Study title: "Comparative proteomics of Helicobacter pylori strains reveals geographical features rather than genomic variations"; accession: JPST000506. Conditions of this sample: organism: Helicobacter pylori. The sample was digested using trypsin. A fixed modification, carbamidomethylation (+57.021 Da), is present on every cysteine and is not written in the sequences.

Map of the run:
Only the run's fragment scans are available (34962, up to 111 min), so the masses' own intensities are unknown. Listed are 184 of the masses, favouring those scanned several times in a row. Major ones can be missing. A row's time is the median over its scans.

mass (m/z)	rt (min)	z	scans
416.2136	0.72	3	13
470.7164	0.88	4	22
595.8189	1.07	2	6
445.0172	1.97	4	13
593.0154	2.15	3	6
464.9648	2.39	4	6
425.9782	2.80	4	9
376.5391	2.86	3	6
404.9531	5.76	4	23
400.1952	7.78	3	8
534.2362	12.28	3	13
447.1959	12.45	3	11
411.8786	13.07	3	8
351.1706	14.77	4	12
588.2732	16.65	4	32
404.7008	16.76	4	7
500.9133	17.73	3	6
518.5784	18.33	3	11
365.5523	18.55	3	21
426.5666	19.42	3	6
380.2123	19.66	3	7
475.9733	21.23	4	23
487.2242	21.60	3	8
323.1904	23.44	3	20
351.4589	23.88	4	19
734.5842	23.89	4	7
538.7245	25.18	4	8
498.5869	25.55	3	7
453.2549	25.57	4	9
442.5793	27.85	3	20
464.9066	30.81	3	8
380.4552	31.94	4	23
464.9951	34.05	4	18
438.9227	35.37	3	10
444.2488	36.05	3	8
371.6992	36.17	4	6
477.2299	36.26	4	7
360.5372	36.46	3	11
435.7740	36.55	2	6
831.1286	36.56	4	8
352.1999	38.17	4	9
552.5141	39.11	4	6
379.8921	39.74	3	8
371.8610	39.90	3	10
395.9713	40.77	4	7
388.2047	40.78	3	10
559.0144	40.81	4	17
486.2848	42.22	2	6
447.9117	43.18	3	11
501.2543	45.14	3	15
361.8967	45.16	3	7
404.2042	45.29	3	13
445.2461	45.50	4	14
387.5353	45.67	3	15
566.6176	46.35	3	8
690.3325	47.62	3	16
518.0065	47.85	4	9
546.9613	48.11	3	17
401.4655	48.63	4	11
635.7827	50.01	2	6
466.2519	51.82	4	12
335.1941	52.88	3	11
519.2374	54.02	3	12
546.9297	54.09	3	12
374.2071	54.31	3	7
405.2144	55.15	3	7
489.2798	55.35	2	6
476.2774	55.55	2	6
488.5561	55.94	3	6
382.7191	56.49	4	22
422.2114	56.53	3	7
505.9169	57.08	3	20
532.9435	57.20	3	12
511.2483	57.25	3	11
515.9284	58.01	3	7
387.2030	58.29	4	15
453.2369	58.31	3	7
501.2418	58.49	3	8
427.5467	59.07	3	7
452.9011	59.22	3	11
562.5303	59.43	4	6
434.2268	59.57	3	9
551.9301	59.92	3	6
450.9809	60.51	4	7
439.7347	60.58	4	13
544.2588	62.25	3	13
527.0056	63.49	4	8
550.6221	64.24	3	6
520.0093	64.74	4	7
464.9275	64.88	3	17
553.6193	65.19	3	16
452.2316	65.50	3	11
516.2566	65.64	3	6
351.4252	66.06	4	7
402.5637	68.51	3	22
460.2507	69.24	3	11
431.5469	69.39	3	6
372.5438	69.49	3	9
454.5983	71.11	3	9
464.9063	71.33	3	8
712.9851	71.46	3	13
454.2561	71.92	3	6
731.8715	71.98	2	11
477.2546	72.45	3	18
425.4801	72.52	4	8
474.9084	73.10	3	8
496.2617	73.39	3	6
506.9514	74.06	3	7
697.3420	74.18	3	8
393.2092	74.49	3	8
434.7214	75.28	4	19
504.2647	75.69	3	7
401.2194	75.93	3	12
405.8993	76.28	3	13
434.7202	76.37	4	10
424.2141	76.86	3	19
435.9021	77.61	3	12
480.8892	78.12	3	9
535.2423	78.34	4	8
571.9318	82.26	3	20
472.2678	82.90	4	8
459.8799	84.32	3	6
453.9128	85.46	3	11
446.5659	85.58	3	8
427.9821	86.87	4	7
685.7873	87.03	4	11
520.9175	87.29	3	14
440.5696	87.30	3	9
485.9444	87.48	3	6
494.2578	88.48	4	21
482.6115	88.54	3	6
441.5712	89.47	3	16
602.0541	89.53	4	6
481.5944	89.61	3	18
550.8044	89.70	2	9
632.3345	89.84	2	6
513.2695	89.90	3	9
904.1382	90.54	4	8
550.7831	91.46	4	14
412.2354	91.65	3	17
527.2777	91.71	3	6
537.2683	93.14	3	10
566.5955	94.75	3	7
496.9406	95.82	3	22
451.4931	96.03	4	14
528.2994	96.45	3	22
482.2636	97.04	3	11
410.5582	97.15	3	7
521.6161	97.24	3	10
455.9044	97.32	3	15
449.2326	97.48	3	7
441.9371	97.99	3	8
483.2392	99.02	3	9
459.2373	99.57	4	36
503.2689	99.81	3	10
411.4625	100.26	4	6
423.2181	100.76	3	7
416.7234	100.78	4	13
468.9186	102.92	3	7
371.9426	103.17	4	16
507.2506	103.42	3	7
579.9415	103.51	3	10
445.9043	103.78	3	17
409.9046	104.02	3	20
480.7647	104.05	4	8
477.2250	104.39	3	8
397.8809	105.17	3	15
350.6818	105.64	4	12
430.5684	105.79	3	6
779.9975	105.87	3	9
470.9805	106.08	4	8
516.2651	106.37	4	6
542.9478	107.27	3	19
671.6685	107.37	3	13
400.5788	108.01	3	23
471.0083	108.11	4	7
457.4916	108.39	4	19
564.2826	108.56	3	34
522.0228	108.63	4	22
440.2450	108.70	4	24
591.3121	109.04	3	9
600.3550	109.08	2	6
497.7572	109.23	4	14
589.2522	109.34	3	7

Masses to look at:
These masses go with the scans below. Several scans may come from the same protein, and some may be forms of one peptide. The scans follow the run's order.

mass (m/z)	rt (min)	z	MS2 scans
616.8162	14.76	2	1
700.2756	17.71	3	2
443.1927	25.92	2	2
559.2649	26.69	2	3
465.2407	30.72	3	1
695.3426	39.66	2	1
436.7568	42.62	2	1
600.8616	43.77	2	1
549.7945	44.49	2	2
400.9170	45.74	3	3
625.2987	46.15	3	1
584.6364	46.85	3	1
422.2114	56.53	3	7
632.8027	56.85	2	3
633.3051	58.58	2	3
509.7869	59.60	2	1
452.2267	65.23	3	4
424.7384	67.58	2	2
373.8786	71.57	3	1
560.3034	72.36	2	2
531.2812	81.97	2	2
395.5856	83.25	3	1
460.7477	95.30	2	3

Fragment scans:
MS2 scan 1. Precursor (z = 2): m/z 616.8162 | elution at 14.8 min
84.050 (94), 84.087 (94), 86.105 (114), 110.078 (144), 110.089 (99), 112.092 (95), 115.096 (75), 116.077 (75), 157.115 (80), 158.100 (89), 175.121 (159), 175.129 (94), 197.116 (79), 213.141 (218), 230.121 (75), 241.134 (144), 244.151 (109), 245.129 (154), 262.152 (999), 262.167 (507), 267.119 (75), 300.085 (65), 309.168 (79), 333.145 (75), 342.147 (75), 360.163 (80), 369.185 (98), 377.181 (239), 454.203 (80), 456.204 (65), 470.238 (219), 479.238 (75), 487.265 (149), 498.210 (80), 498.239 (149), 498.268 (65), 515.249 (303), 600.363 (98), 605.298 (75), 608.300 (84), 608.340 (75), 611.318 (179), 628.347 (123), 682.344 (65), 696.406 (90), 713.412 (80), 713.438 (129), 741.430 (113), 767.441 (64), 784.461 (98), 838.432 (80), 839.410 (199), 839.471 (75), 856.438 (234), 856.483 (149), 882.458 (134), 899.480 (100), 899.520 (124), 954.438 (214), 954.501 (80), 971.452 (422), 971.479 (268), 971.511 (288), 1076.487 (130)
Possible identities:
#1 RTQELLDDSR - secure, 99%
Annotation:
175.121  y1
262.152  y2
377.181  y3
605.298  y5
515.249  b4
628.347  b5
741.430  b6
856.438  b7
971.479  b8
245.129  y2-NH3
479.238  y8-H2O^2
241.134  b2-NH3
369.185  b3-NH3
498.239  b4-NH3
611.318  b5-NH3
838.432  b7-H2O
839.410  b7-NH3
954.438  b8-NH3
487.265  a4
713.438  a6
608.300  parent-NH3^2

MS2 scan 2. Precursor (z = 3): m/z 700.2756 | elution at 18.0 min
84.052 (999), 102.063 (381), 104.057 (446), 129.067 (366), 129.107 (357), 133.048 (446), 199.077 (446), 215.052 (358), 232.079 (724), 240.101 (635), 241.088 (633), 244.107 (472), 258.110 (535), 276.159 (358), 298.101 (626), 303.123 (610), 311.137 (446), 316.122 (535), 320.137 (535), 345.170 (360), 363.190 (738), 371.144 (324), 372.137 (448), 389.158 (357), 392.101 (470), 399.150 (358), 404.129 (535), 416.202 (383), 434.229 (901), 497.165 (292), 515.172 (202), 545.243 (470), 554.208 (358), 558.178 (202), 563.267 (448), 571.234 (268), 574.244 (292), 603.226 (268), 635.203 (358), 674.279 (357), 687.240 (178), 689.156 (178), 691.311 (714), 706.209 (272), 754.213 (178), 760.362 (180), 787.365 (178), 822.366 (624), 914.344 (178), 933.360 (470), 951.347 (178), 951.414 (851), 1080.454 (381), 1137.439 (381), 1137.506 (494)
Possible identities:
#1 ACACNEQQGEEMQEASEK - probable, 90%
Annotation:
276.159  y2
363.190  y3
434.229  y4
563.267  y5
822.366  y7
951.414  y8
1080.454  y9
232.079  b2
404.129  internal CNE

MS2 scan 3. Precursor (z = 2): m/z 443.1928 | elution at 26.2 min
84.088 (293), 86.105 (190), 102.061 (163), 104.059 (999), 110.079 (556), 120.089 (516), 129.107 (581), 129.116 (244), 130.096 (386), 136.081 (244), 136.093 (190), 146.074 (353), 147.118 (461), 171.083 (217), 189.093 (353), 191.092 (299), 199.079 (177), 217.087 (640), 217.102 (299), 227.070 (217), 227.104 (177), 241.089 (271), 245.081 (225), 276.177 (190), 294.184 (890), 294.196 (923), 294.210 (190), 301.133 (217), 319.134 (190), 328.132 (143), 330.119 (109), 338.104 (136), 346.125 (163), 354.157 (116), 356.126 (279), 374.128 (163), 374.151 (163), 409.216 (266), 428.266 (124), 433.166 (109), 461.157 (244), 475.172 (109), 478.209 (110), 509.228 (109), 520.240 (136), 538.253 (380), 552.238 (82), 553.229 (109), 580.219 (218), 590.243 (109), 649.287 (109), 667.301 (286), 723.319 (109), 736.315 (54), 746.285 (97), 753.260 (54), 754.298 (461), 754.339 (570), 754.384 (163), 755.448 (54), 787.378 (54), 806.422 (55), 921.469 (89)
Possible identities:
#1 MSEEDFK - secure, 98%
Annotation:
294.184  y2
409.216  y3
538.253  y4
667.301  y5
754.339  y6
520.240  y4-H2O
649.287  y5-H2O
736.315  y6-H2O
330.119  b3-H2O

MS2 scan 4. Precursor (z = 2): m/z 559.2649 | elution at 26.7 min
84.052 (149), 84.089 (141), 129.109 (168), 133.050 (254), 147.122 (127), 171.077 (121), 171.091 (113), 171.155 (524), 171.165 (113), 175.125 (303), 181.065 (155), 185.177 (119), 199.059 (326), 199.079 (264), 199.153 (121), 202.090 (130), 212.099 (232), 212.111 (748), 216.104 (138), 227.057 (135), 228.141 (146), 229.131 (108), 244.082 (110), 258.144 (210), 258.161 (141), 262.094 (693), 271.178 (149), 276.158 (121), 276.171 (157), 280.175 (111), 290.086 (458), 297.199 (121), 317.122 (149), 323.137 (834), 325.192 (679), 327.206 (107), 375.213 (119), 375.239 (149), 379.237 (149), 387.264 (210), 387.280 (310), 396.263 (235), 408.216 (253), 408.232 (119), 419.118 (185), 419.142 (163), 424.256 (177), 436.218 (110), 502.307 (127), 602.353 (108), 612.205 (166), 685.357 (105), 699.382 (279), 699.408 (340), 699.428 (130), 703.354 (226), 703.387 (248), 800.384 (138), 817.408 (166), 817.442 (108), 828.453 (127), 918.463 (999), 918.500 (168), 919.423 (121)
Possible identities:
#1 CEEPNLVEK - probable, 90%
Annotation:
276.158  y2
602.353  y5
699.408  y6
828.453  y7
290.086  b2
419.118  b3
258.144  y2-H2O
612.205  b5-H2O

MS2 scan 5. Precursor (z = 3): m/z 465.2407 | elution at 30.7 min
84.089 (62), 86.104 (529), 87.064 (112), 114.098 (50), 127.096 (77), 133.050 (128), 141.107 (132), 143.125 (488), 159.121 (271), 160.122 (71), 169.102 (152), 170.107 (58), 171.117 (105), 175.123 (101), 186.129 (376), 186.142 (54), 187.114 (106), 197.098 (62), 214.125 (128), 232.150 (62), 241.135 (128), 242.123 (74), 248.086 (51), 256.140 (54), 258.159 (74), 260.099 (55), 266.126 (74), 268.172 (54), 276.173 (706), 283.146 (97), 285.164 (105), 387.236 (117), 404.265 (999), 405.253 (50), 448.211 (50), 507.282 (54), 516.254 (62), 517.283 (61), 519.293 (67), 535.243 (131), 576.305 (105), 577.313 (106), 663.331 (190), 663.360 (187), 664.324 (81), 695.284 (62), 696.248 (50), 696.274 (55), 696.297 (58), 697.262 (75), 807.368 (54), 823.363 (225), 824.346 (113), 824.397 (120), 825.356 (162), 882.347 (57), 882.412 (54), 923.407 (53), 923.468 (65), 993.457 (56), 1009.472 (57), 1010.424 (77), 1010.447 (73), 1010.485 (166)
Possible identities:
#1 GLDVSVCSGDTRK - probable, 85%
#2 GLNVSVCSGDTRK with an M+1 precursor - outside chance, 15%
Different peptides fit this precursor.
Annotation, assuming the first:
404.265  y3
519.293  y4
576.305  y5
663.331  y6
823.363  y7
1009.472  y9
387.236  y3-NH3

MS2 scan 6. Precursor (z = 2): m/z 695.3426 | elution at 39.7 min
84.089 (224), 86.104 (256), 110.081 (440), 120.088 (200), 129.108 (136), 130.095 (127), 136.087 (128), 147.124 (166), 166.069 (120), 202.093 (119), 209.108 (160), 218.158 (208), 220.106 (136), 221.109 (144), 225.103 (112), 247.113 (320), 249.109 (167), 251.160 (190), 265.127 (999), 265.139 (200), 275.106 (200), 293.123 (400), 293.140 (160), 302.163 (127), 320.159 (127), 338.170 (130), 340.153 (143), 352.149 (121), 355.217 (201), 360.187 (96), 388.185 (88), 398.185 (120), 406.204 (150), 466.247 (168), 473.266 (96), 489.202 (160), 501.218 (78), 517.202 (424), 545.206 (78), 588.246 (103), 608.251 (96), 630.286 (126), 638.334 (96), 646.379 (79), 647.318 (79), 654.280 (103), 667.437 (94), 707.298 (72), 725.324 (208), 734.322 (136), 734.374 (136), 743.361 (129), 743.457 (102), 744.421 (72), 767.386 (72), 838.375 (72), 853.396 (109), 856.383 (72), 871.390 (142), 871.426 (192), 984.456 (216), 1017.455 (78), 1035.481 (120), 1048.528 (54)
Possible identities:
#1 EYIIHSYEHAK - probable, 90%
Annotation:
647.318  y5
871.390  y7
406.204  b3
743.361  b6
1035.481  b8
466.247  y4-H2O
630.286  y5-NH3
853.396  y7-H2O
275.106  b2-H2O
388.185  b3-H2O
638.334  b5-H2O
1017.455  b8-H2O

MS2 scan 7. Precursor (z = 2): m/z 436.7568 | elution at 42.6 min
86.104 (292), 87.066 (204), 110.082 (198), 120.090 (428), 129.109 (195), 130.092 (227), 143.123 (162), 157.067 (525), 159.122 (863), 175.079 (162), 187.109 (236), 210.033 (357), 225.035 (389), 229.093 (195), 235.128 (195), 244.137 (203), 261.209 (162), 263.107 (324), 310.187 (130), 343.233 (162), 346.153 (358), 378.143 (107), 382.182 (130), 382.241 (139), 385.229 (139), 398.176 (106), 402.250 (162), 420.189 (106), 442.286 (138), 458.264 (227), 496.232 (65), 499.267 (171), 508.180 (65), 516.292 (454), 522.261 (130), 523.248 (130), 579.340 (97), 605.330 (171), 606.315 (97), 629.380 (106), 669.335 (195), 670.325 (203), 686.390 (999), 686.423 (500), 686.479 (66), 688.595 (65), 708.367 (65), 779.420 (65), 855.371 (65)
Possible identities:
#1 SVGLNGGLR - secure, 99%
Annotation:
402.250  y4
516.292  y5
629.380  y6
686.390  y7
187.109  b2
385.229  y4-NH3
499.267  y5-NH3

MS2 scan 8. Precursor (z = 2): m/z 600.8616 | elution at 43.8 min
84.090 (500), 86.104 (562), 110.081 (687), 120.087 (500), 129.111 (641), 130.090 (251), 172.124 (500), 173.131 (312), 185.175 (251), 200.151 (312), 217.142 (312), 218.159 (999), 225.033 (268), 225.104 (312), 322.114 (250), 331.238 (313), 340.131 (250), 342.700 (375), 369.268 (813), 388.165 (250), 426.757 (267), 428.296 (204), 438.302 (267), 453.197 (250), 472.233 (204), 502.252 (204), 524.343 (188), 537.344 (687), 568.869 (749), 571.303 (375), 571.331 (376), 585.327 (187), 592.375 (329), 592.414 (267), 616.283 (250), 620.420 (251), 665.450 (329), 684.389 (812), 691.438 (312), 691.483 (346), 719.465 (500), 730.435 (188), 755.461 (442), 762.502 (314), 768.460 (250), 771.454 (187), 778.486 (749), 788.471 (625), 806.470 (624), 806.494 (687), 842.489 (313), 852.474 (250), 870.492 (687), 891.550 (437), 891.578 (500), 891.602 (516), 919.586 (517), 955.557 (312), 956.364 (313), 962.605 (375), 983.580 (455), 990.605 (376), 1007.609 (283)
Possible identities:
#1 VLRPAM[+15.9949]VSIAK - secure, 99%
Annotation:
331.238  y3
369.268  b3
684.389  b6
342.700  b6^2
870.492  b8
983.580  b9
719.465  b7-CH4SO
806.494  b8-CH4SO
852.474  b8-H2O
919.586  b9-CH4SO
568.869  parent-CH4SO^2

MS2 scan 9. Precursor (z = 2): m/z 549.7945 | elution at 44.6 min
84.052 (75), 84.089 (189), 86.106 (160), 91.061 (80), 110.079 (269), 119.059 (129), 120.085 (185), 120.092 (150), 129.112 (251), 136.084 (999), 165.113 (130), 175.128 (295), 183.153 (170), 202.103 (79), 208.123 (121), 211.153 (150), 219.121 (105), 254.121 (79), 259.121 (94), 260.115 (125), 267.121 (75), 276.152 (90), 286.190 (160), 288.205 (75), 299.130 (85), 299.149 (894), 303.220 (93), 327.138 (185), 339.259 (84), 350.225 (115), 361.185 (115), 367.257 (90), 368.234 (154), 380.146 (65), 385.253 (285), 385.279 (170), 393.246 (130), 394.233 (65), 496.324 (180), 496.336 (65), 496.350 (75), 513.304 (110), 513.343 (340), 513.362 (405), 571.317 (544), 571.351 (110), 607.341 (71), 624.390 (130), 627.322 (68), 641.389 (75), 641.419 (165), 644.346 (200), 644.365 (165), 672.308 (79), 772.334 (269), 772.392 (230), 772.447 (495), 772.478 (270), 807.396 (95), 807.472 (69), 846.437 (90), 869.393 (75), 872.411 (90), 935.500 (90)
Possible identities:
#1 YYMQPLRK - secure, 98%
Annotation:
303.220  y2
513.343  y4
641.419  y5
772.447  y6
935.500  y7
327.138  b2
286.190  y2-NH3
496.324  y4-NH3
624.390  y5-NH3

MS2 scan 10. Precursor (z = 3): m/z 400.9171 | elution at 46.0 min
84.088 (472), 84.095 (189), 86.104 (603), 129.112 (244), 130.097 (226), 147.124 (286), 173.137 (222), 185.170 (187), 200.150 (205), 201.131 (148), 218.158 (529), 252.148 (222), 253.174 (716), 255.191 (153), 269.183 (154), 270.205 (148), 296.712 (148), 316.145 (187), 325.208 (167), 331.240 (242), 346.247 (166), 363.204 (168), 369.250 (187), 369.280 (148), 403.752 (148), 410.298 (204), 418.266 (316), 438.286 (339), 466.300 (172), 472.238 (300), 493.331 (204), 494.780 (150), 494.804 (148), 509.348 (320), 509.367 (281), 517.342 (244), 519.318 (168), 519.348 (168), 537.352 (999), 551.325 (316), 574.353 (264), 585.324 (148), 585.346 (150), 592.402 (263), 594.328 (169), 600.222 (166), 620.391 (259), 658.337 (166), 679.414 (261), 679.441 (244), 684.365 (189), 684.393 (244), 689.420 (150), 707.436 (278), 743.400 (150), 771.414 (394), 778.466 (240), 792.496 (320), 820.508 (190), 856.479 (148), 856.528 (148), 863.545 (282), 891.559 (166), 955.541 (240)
Possible identities:
#1 VLRPAM[+15.9949]VSIAK - probable, 95%
Annotation:
331.240  y3
418.266  y4
517.342  y5
494.780  y9^2
551.325  y10^2
537.352  b5
269.183  b5^2
684.393  b6
519.348  b5-H2O
620.391  b6-CH4SO

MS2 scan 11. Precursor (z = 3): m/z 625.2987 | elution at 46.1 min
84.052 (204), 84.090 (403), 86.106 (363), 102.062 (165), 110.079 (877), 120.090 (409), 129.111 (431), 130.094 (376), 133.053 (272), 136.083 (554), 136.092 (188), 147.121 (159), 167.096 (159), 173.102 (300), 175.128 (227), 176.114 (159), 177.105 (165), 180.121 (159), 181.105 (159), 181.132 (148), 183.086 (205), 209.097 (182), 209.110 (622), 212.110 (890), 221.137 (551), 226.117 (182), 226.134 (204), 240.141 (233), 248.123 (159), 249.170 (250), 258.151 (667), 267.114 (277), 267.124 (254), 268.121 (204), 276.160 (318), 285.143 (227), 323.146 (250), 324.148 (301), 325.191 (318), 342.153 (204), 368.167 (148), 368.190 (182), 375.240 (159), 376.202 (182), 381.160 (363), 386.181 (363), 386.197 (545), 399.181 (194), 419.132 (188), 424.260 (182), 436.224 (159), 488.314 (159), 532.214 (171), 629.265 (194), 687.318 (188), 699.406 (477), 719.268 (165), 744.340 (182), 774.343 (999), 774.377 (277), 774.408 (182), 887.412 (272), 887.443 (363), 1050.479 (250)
Possible identities:
#1 TFHAGDKCEEPNLVEK - probable, 90%
Annotation:
276.160  y2
488.314  y4
699.406  y6
386.181  b3
629.265  b6
368.167  b3-H2O

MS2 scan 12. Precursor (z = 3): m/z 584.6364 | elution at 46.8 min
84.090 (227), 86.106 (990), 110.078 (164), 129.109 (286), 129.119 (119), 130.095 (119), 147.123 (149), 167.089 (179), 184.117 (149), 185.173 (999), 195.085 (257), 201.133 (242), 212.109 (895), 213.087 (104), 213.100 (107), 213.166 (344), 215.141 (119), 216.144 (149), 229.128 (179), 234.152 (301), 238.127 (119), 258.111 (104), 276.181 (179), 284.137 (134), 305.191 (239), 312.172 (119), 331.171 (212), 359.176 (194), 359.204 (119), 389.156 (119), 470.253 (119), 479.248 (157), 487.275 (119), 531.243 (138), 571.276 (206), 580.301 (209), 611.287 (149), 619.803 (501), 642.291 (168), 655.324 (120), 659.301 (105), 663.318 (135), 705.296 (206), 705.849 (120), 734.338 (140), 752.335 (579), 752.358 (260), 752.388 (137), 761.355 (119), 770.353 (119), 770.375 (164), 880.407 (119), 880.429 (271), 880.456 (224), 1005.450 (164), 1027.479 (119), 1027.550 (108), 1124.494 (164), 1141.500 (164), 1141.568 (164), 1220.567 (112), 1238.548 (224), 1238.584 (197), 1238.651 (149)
Possible identities:
#1 IVETAPNFKGDTSSASK - secure, 99%
Annotation:
479.248  y5
580.301  y6
752.335  y8
880.429  y9
1141.568  y11
571.276  y11^2
1238.584  y12
619.803  y12^2
655.324  y13^2
705.849  y14^2
770.375  y15^2
734.338  y8-H2O
1220.567  y12-H2O
611.287  y12-NH3^2
761.355  y15-H2O^2

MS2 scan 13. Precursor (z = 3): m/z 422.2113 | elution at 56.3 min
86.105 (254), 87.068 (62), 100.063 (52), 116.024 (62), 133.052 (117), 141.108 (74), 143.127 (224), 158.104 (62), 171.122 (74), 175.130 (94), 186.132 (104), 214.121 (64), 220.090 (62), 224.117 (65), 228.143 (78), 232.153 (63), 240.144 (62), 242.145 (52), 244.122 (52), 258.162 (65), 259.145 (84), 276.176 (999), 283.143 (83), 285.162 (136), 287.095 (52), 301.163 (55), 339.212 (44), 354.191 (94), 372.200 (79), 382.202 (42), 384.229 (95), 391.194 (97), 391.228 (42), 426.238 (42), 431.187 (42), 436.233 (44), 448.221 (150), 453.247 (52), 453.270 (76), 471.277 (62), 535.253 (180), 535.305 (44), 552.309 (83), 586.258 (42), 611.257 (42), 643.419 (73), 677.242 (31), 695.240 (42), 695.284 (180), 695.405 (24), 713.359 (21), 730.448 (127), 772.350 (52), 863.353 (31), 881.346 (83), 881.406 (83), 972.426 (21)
Possible identities:
#1 GLNVSVCSGDTR - probable, 90%
Annotation:
391.194  y3
448.221  y4
535.253  y5
695.284  y6
285.162  b3
384.229  b4
258.162  y2-H2O
259.145  y2-NH3
431.187  y4-NH3
453.247  b5-H2O
972.426  b10-NH3

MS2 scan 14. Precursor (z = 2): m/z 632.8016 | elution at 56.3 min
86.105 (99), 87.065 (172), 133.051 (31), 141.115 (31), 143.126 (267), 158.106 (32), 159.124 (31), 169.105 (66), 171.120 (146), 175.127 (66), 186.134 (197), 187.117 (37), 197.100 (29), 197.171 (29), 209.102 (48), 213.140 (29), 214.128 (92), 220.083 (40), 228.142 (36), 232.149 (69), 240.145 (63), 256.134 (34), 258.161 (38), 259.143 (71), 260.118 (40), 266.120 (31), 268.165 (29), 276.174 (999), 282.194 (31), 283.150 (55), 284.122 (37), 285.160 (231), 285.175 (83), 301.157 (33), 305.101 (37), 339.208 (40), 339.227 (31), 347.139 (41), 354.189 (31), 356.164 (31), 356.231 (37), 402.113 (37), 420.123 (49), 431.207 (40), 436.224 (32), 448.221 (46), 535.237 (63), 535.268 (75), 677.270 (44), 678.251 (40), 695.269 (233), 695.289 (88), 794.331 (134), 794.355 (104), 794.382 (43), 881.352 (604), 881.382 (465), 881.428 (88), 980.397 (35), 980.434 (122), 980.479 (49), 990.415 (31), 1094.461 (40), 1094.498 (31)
Same neutral mass as scan 13, in a different charge state and at about the same time. Shared peaks include that scan's b3, y4 and y6.
Possible identities:
#1 GLNVSVCSGDTR - secure, 99%
Annotation:
448.221  y4
535.237  y5
695.269  y6
794.355  y7
881.382  y8
980.434  y9
1094.498  y10
285.160  b3
258.161  y2-H2O
259.143  y2-NH3
677.270  y6-H2O
678.251  y6-NH3
347.139  internal SVC
420.123  internal CSGD

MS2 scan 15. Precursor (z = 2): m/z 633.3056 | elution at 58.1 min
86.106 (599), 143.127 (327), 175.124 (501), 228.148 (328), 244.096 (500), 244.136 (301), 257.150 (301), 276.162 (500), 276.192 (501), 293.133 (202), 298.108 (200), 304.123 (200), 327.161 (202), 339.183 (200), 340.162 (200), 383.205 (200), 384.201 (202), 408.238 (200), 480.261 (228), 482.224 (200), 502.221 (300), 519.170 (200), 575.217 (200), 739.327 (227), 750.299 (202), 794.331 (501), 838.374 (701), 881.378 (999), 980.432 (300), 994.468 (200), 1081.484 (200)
Possible identities:
#1 GLDVSVCSGDTR - probable, 85%
#2 GLNVSVCSGDTR with an M+1 precursor - outside chance, 5%
Different peptides fit this precursor.
Annotation, assuming the first:
276.162  y2
794.331  y7
881.378  y8
980.432  y9

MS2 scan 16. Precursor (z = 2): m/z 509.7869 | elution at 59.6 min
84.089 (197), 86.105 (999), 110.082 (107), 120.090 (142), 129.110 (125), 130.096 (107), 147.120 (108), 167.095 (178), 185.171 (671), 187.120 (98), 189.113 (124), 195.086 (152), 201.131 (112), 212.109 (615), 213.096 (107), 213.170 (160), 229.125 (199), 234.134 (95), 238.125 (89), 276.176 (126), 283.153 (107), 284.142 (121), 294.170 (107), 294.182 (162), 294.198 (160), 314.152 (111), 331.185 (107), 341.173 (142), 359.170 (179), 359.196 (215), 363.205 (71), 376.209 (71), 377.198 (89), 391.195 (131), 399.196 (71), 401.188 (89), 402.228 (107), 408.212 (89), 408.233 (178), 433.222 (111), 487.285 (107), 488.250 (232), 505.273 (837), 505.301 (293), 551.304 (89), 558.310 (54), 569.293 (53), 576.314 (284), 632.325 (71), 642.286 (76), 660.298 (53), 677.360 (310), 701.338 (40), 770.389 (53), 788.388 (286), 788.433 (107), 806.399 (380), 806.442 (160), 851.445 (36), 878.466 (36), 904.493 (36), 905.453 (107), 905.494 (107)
Possible identities:
#1 IVETAPNFK - secure, 99%
Annotation:
294.182  y2
505.273  y4
576.314  y5
677.360  y6
806.399  y7
391.195  y3-NH3
488.250  y4-NH3
788.388  y7-H2O
359.170  internal PNF

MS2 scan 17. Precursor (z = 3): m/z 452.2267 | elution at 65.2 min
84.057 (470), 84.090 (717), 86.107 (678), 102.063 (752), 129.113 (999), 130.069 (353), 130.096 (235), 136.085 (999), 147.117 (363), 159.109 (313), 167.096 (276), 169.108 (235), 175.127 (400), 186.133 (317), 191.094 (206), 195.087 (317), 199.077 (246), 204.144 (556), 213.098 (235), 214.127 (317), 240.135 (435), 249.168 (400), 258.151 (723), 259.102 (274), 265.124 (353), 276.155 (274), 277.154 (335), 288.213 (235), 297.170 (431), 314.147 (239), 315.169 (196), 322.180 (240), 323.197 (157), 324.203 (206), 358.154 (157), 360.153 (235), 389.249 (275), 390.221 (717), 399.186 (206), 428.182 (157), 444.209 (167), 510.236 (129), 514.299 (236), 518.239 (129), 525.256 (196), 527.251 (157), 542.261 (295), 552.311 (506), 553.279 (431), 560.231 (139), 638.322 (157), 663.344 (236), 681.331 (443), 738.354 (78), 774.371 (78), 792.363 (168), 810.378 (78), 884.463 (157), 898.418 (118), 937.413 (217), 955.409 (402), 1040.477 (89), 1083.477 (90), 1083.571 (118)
Possible identities:
#1 VNTETEEYLEK - probable, 90%
Annotation:
276.155  y2
552.311  y4
810.378  y6
1040.477  y8
315.169  b3
444.209  b4
130.069  y2-NH3^2
663.344  y5-H2O
792.363  y6-H2O
527.251  b5-H2O

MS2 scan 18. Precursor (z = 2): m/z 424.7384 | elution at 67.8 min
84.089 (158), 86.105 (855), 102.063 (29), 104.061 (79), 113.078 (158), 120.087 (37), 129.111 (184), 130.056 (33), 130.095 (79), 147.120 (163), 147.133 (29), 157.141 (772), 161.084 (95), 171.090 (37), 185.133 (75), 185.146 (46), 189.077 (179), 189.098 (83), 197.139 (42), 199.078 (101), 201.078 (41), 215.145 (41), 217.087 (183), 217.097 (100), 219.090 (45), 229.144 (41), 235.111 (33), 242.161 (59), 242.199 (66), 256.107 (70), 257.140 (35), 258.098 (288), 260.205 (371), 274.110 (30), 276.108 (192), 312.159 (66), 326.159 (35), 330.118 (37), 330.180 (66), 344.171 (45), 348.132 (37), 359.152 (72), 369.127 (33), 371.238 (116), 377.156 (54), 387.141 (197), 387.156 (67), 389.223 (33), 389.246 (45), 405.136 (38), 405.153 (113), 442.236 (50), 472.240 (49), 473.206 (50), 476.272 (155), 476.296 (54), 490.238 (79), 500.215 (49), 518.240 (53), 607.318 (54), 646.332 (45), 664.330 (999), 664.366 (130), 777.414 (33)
Possible identities:
#1 AIGMSELK - secure, 99%
Annotation:
389.246  y3
476.272  y4
607.318  y5
664.330  y6
777.414  y7
646.332  y6-H2O

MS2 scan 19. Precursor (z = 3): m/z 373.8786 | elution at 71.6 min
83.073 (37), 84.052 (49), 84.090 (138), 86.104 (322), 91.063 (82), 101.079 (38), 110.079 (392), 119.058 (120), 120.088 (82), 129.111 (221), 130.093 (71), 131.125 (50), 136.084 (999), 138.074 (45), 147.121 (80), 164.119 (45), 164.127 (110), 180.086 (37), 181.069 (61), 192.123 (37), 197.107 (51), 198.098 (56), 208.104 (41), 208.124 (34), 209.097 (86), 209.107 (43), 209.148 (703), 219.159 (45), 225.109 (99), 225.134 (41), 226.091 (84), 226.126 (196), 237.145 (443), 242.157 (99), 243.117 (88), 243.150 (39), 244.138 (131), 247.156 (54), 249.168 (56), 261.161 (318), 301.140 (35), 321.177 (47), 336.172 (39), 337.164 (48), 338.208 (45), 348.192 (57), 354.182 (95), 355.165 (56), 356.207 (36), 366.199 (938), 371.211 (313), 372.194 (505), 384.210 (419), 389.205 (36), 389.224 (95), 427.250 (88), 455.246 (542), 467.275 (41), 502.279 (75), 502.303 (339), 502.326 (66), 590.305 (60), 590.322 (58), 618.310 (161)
Possible identities:
#1 HVFAYLQNK - probable, 90%
Annotation:
261.161  y2
389.224  y3
502.303  y4
384.210  b3
455.246  b4
618.310  b5
366.199  b6^2
243.150  y2-H2O
372.194  y3-NH3
356.207  a3
427.250  a4

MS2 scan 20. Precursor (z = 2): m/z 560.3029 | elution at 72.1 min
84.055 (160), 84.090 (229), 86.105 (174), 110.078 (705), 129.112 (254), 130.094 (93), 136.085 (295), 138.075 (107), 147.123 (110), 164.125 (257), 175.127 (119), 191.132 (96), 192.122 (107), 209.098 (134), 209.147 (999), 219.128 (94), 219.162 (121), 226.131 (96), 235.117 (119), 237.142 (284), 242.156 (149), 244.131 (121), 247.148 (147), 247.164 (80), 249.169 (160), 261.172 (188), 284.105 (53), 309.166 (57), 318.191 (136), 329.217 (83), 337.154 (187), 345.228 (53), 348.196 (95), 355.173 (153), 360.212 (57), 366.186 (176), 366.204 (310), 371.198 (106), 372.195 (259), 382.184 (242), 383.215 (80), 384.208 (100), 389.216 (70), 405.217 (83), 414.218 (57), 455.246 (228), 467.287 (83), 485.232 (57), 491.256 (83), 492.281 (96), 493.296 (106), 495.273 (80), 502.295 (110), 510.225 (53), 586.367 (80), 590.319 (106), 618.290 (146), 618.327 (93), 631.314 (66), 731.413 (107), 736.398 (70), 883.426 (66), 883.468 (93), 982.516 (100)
Same neutral mass as scan 19, at another charge. The peaks in common include scan 19's b3, b4, b6^2, y3 and y4.
Possible identities:
#1 HVFAYLQNK - secure, 99%
Annotation:
389.216  y3
502.295  y4
736.398  y6
883.468  y7
982.516  y8
384.208  b3
455.246  b4
366.204  b6^2
244.131  y2-NH3
372.195  y3-NH3
219.128  b2-H2O
366.186  b3-H2O

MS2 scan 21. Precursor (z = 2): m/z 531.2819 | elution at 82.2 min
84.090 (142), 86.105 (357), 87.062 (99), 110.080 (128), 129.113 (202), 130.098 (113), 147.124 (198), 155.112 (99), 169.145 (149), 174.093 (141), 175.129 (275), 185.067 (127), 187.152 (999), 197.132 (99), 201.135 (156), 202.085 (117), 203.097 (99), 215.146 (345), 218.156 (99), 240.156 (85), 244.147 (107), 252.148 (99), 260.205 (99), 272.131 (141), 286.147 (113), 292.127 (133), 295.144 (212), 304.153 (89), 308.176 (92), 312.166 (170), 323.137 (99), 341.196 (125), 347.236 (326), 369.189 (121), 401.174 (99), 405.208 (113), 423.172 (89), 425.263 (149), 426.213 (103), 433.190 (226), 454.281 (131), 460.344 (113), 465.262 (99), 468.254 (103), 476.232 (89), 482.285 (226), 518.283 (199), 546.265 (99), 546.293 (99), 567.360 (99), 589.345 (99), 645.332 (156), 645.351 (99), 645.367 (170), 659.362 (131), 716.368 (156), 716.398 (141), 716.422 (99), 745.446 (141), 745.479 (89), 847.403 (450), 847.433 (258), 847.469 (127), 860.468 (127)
Possible identities:
#1 NSDGVEISLK - probable, 90%
Annotation:
589.345  y5
745.446  y7
860.468  y8
202.085  b2

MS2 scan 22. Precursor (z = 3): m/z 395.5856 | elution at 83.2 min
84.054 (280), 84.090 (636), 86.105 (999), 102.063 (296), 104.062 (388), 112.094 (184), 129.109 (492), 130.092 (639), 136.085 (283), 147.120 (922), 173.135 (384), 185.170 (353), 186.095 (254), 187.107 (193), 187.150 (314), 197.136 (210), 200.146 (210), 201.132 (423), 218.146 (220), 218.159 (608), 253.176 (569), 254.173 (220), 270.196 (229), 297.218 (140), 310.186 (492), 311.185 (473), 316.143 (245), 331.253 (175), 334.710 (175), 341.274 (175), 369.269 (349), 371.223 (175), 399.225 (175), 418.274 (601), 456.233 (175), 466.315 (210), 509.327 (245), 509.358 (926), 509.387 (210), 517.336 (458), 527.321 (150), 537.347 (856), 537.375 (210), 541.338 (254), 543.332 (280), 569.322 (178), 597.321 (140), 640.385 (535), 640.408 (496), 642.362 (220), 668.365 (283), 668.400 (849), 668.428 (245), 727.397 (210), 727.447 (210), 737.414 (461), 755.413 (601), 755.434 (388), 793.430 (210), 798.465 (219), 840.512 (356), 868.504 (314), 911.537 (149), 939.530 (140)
Relative to scan 10, this peptide measures about 15.99 Da lighter. The peaks in common include scan 10's b5, y4 and y5. Shifted by that mass, divided by the ion's charge: scan 10's b6 to 668.400, y10^2 to 543.332.
Possible identities:
#1 VLRPAMVSIAK - secure, 99%
Annotation:
218.146  y2
418.274  y4
517.336  y5
543.332  y10^2
466.315  b4
537.347  b5
668.400  b6
798.465  y8-H2O
509.358  a5

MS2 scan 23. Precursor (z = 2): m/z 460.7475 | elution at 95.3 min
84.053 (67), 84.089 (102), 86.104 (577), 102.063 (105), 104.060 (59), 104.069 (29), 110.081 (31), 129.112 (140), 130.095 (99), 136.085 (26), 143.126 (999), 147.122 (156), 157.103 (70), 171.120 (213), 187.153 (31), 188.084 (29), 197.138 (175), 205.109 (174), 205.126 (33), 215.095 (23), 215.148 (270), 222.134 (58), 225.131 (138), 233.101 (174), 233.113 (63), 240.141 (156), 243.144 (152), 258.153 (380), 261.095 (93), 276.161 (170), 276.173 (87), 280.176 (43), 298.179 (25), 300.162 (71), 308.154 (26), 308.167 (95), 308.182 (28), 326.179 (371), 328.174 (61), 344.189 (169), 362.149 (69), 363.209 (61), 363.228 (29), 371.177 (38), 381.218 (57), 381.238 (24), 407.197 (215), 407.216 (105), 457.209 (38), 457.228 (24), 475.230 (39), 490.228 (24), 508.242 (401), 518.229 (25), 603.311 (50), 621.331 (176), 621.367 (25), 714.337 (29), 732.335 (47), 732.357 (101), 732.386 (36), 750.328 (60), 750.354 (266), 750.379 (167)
Possible identities:
#1 GLELTMEK - probable, 90%
Annotation:
407.197  y3
508.242  y4
621.331  y5
750.379  y6
490.228  y4-H2O
603.311  y5-H2O
732.357  y6-H2O

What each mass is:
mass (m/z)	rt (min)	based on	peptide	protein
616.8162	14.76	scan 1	RTQELLDDSR	Probable L-asparaginase (A0A3N5D6N2)
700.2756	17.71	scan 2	ACACNEQQGEEMQEASEK	grpE
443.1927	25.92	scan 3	MSEEDFK	DUF1104 domain-containing protein (A0A377RZQ2)
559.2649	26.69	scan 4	CEEPNLVEK	efp
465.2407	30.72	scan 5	GLDVSVCSGDTRK	DUF1104 domain-containing protein (A0A377RZQ2) (or a close relative)
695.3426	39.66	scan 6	EYIIHSYEHAK	rimM
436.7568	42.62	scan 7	SVGLNGGLR	rimM
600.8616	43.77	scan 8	VLRPAM[+15.9949]VSIAK	grpE
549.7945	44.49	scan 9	YYMQPLRK	Probable L-asparaginase (A0A3N5D6N2)
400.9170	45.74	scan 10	VLRPAM[+15.9949]VSIAK	grpE
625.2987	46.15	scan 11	TFHAGDKCEEPNLVEK	efp
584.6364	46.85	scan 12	IVETAPNFKGDTSSASK	efp
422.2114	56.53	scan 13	GLNVSVCSGDTR	DUF1104 domain-containing protein (A0A377RZQ2)
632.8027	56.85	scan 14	GLNVSVCSGDTR	DUF1104 domain-containing protein (A0A377RZQ2)
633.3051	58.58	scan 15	GLDVSVCSGDTR	DUF1104 domain-containing protein (A0A377RZQ2) (or a close relative)
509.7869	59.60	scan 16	IVETAPNFK	efp
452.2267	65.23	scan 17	VNTETEEYLEK	efp
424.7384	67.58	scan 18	AIGMSELK	efp
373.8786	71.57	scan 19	HVFAYLQNK	rplQ
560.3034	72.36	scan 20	HVFAYLQNK	rplQ
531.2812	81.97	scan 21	NSDGVEISLK	bcp
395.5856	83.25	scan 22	VLRPAMVSIAK	grpE
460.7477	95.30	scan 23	GLELTMEK	grpE

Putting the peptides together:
- Scans 1 and 9: 2 peptides of Probable L-asparaginase (EGW01_08365, A0A3N5D6N2). These scans cover residues 94-103 and 213-220 of its 350 residues.
- Scans 2, 8, 10, 22 and 23: 3 peptides of Protein GrpE (grpE, A0AAE7DTC8). These scans cover residues 23-40, 118-125 and 179-189 of its 191 residues.
- Scans 3, 5, 13, 14 and 15: 4 peptides of DUF1104 domain-containing protein (HG562_03345, A0A377RZQ2). These scans cover residues 80-86 and 112-124 of its 140 residues. 2 of the peptides could also come from a close relative.
- Scans 4, 11, 12, 16, 17 and 18: 6 peptides of Elongation factor P (efp, P56004). These scans cover residues 2-9, 54-69, 134-150 and 175-185 of its 187 residues.
- Scans 6 and 7: 2 peptides of Ribosome maturation factor RimM (rimM, A0A7K1P0R3). These scans cover residues 13-21 and 54-64 of its 184 residues.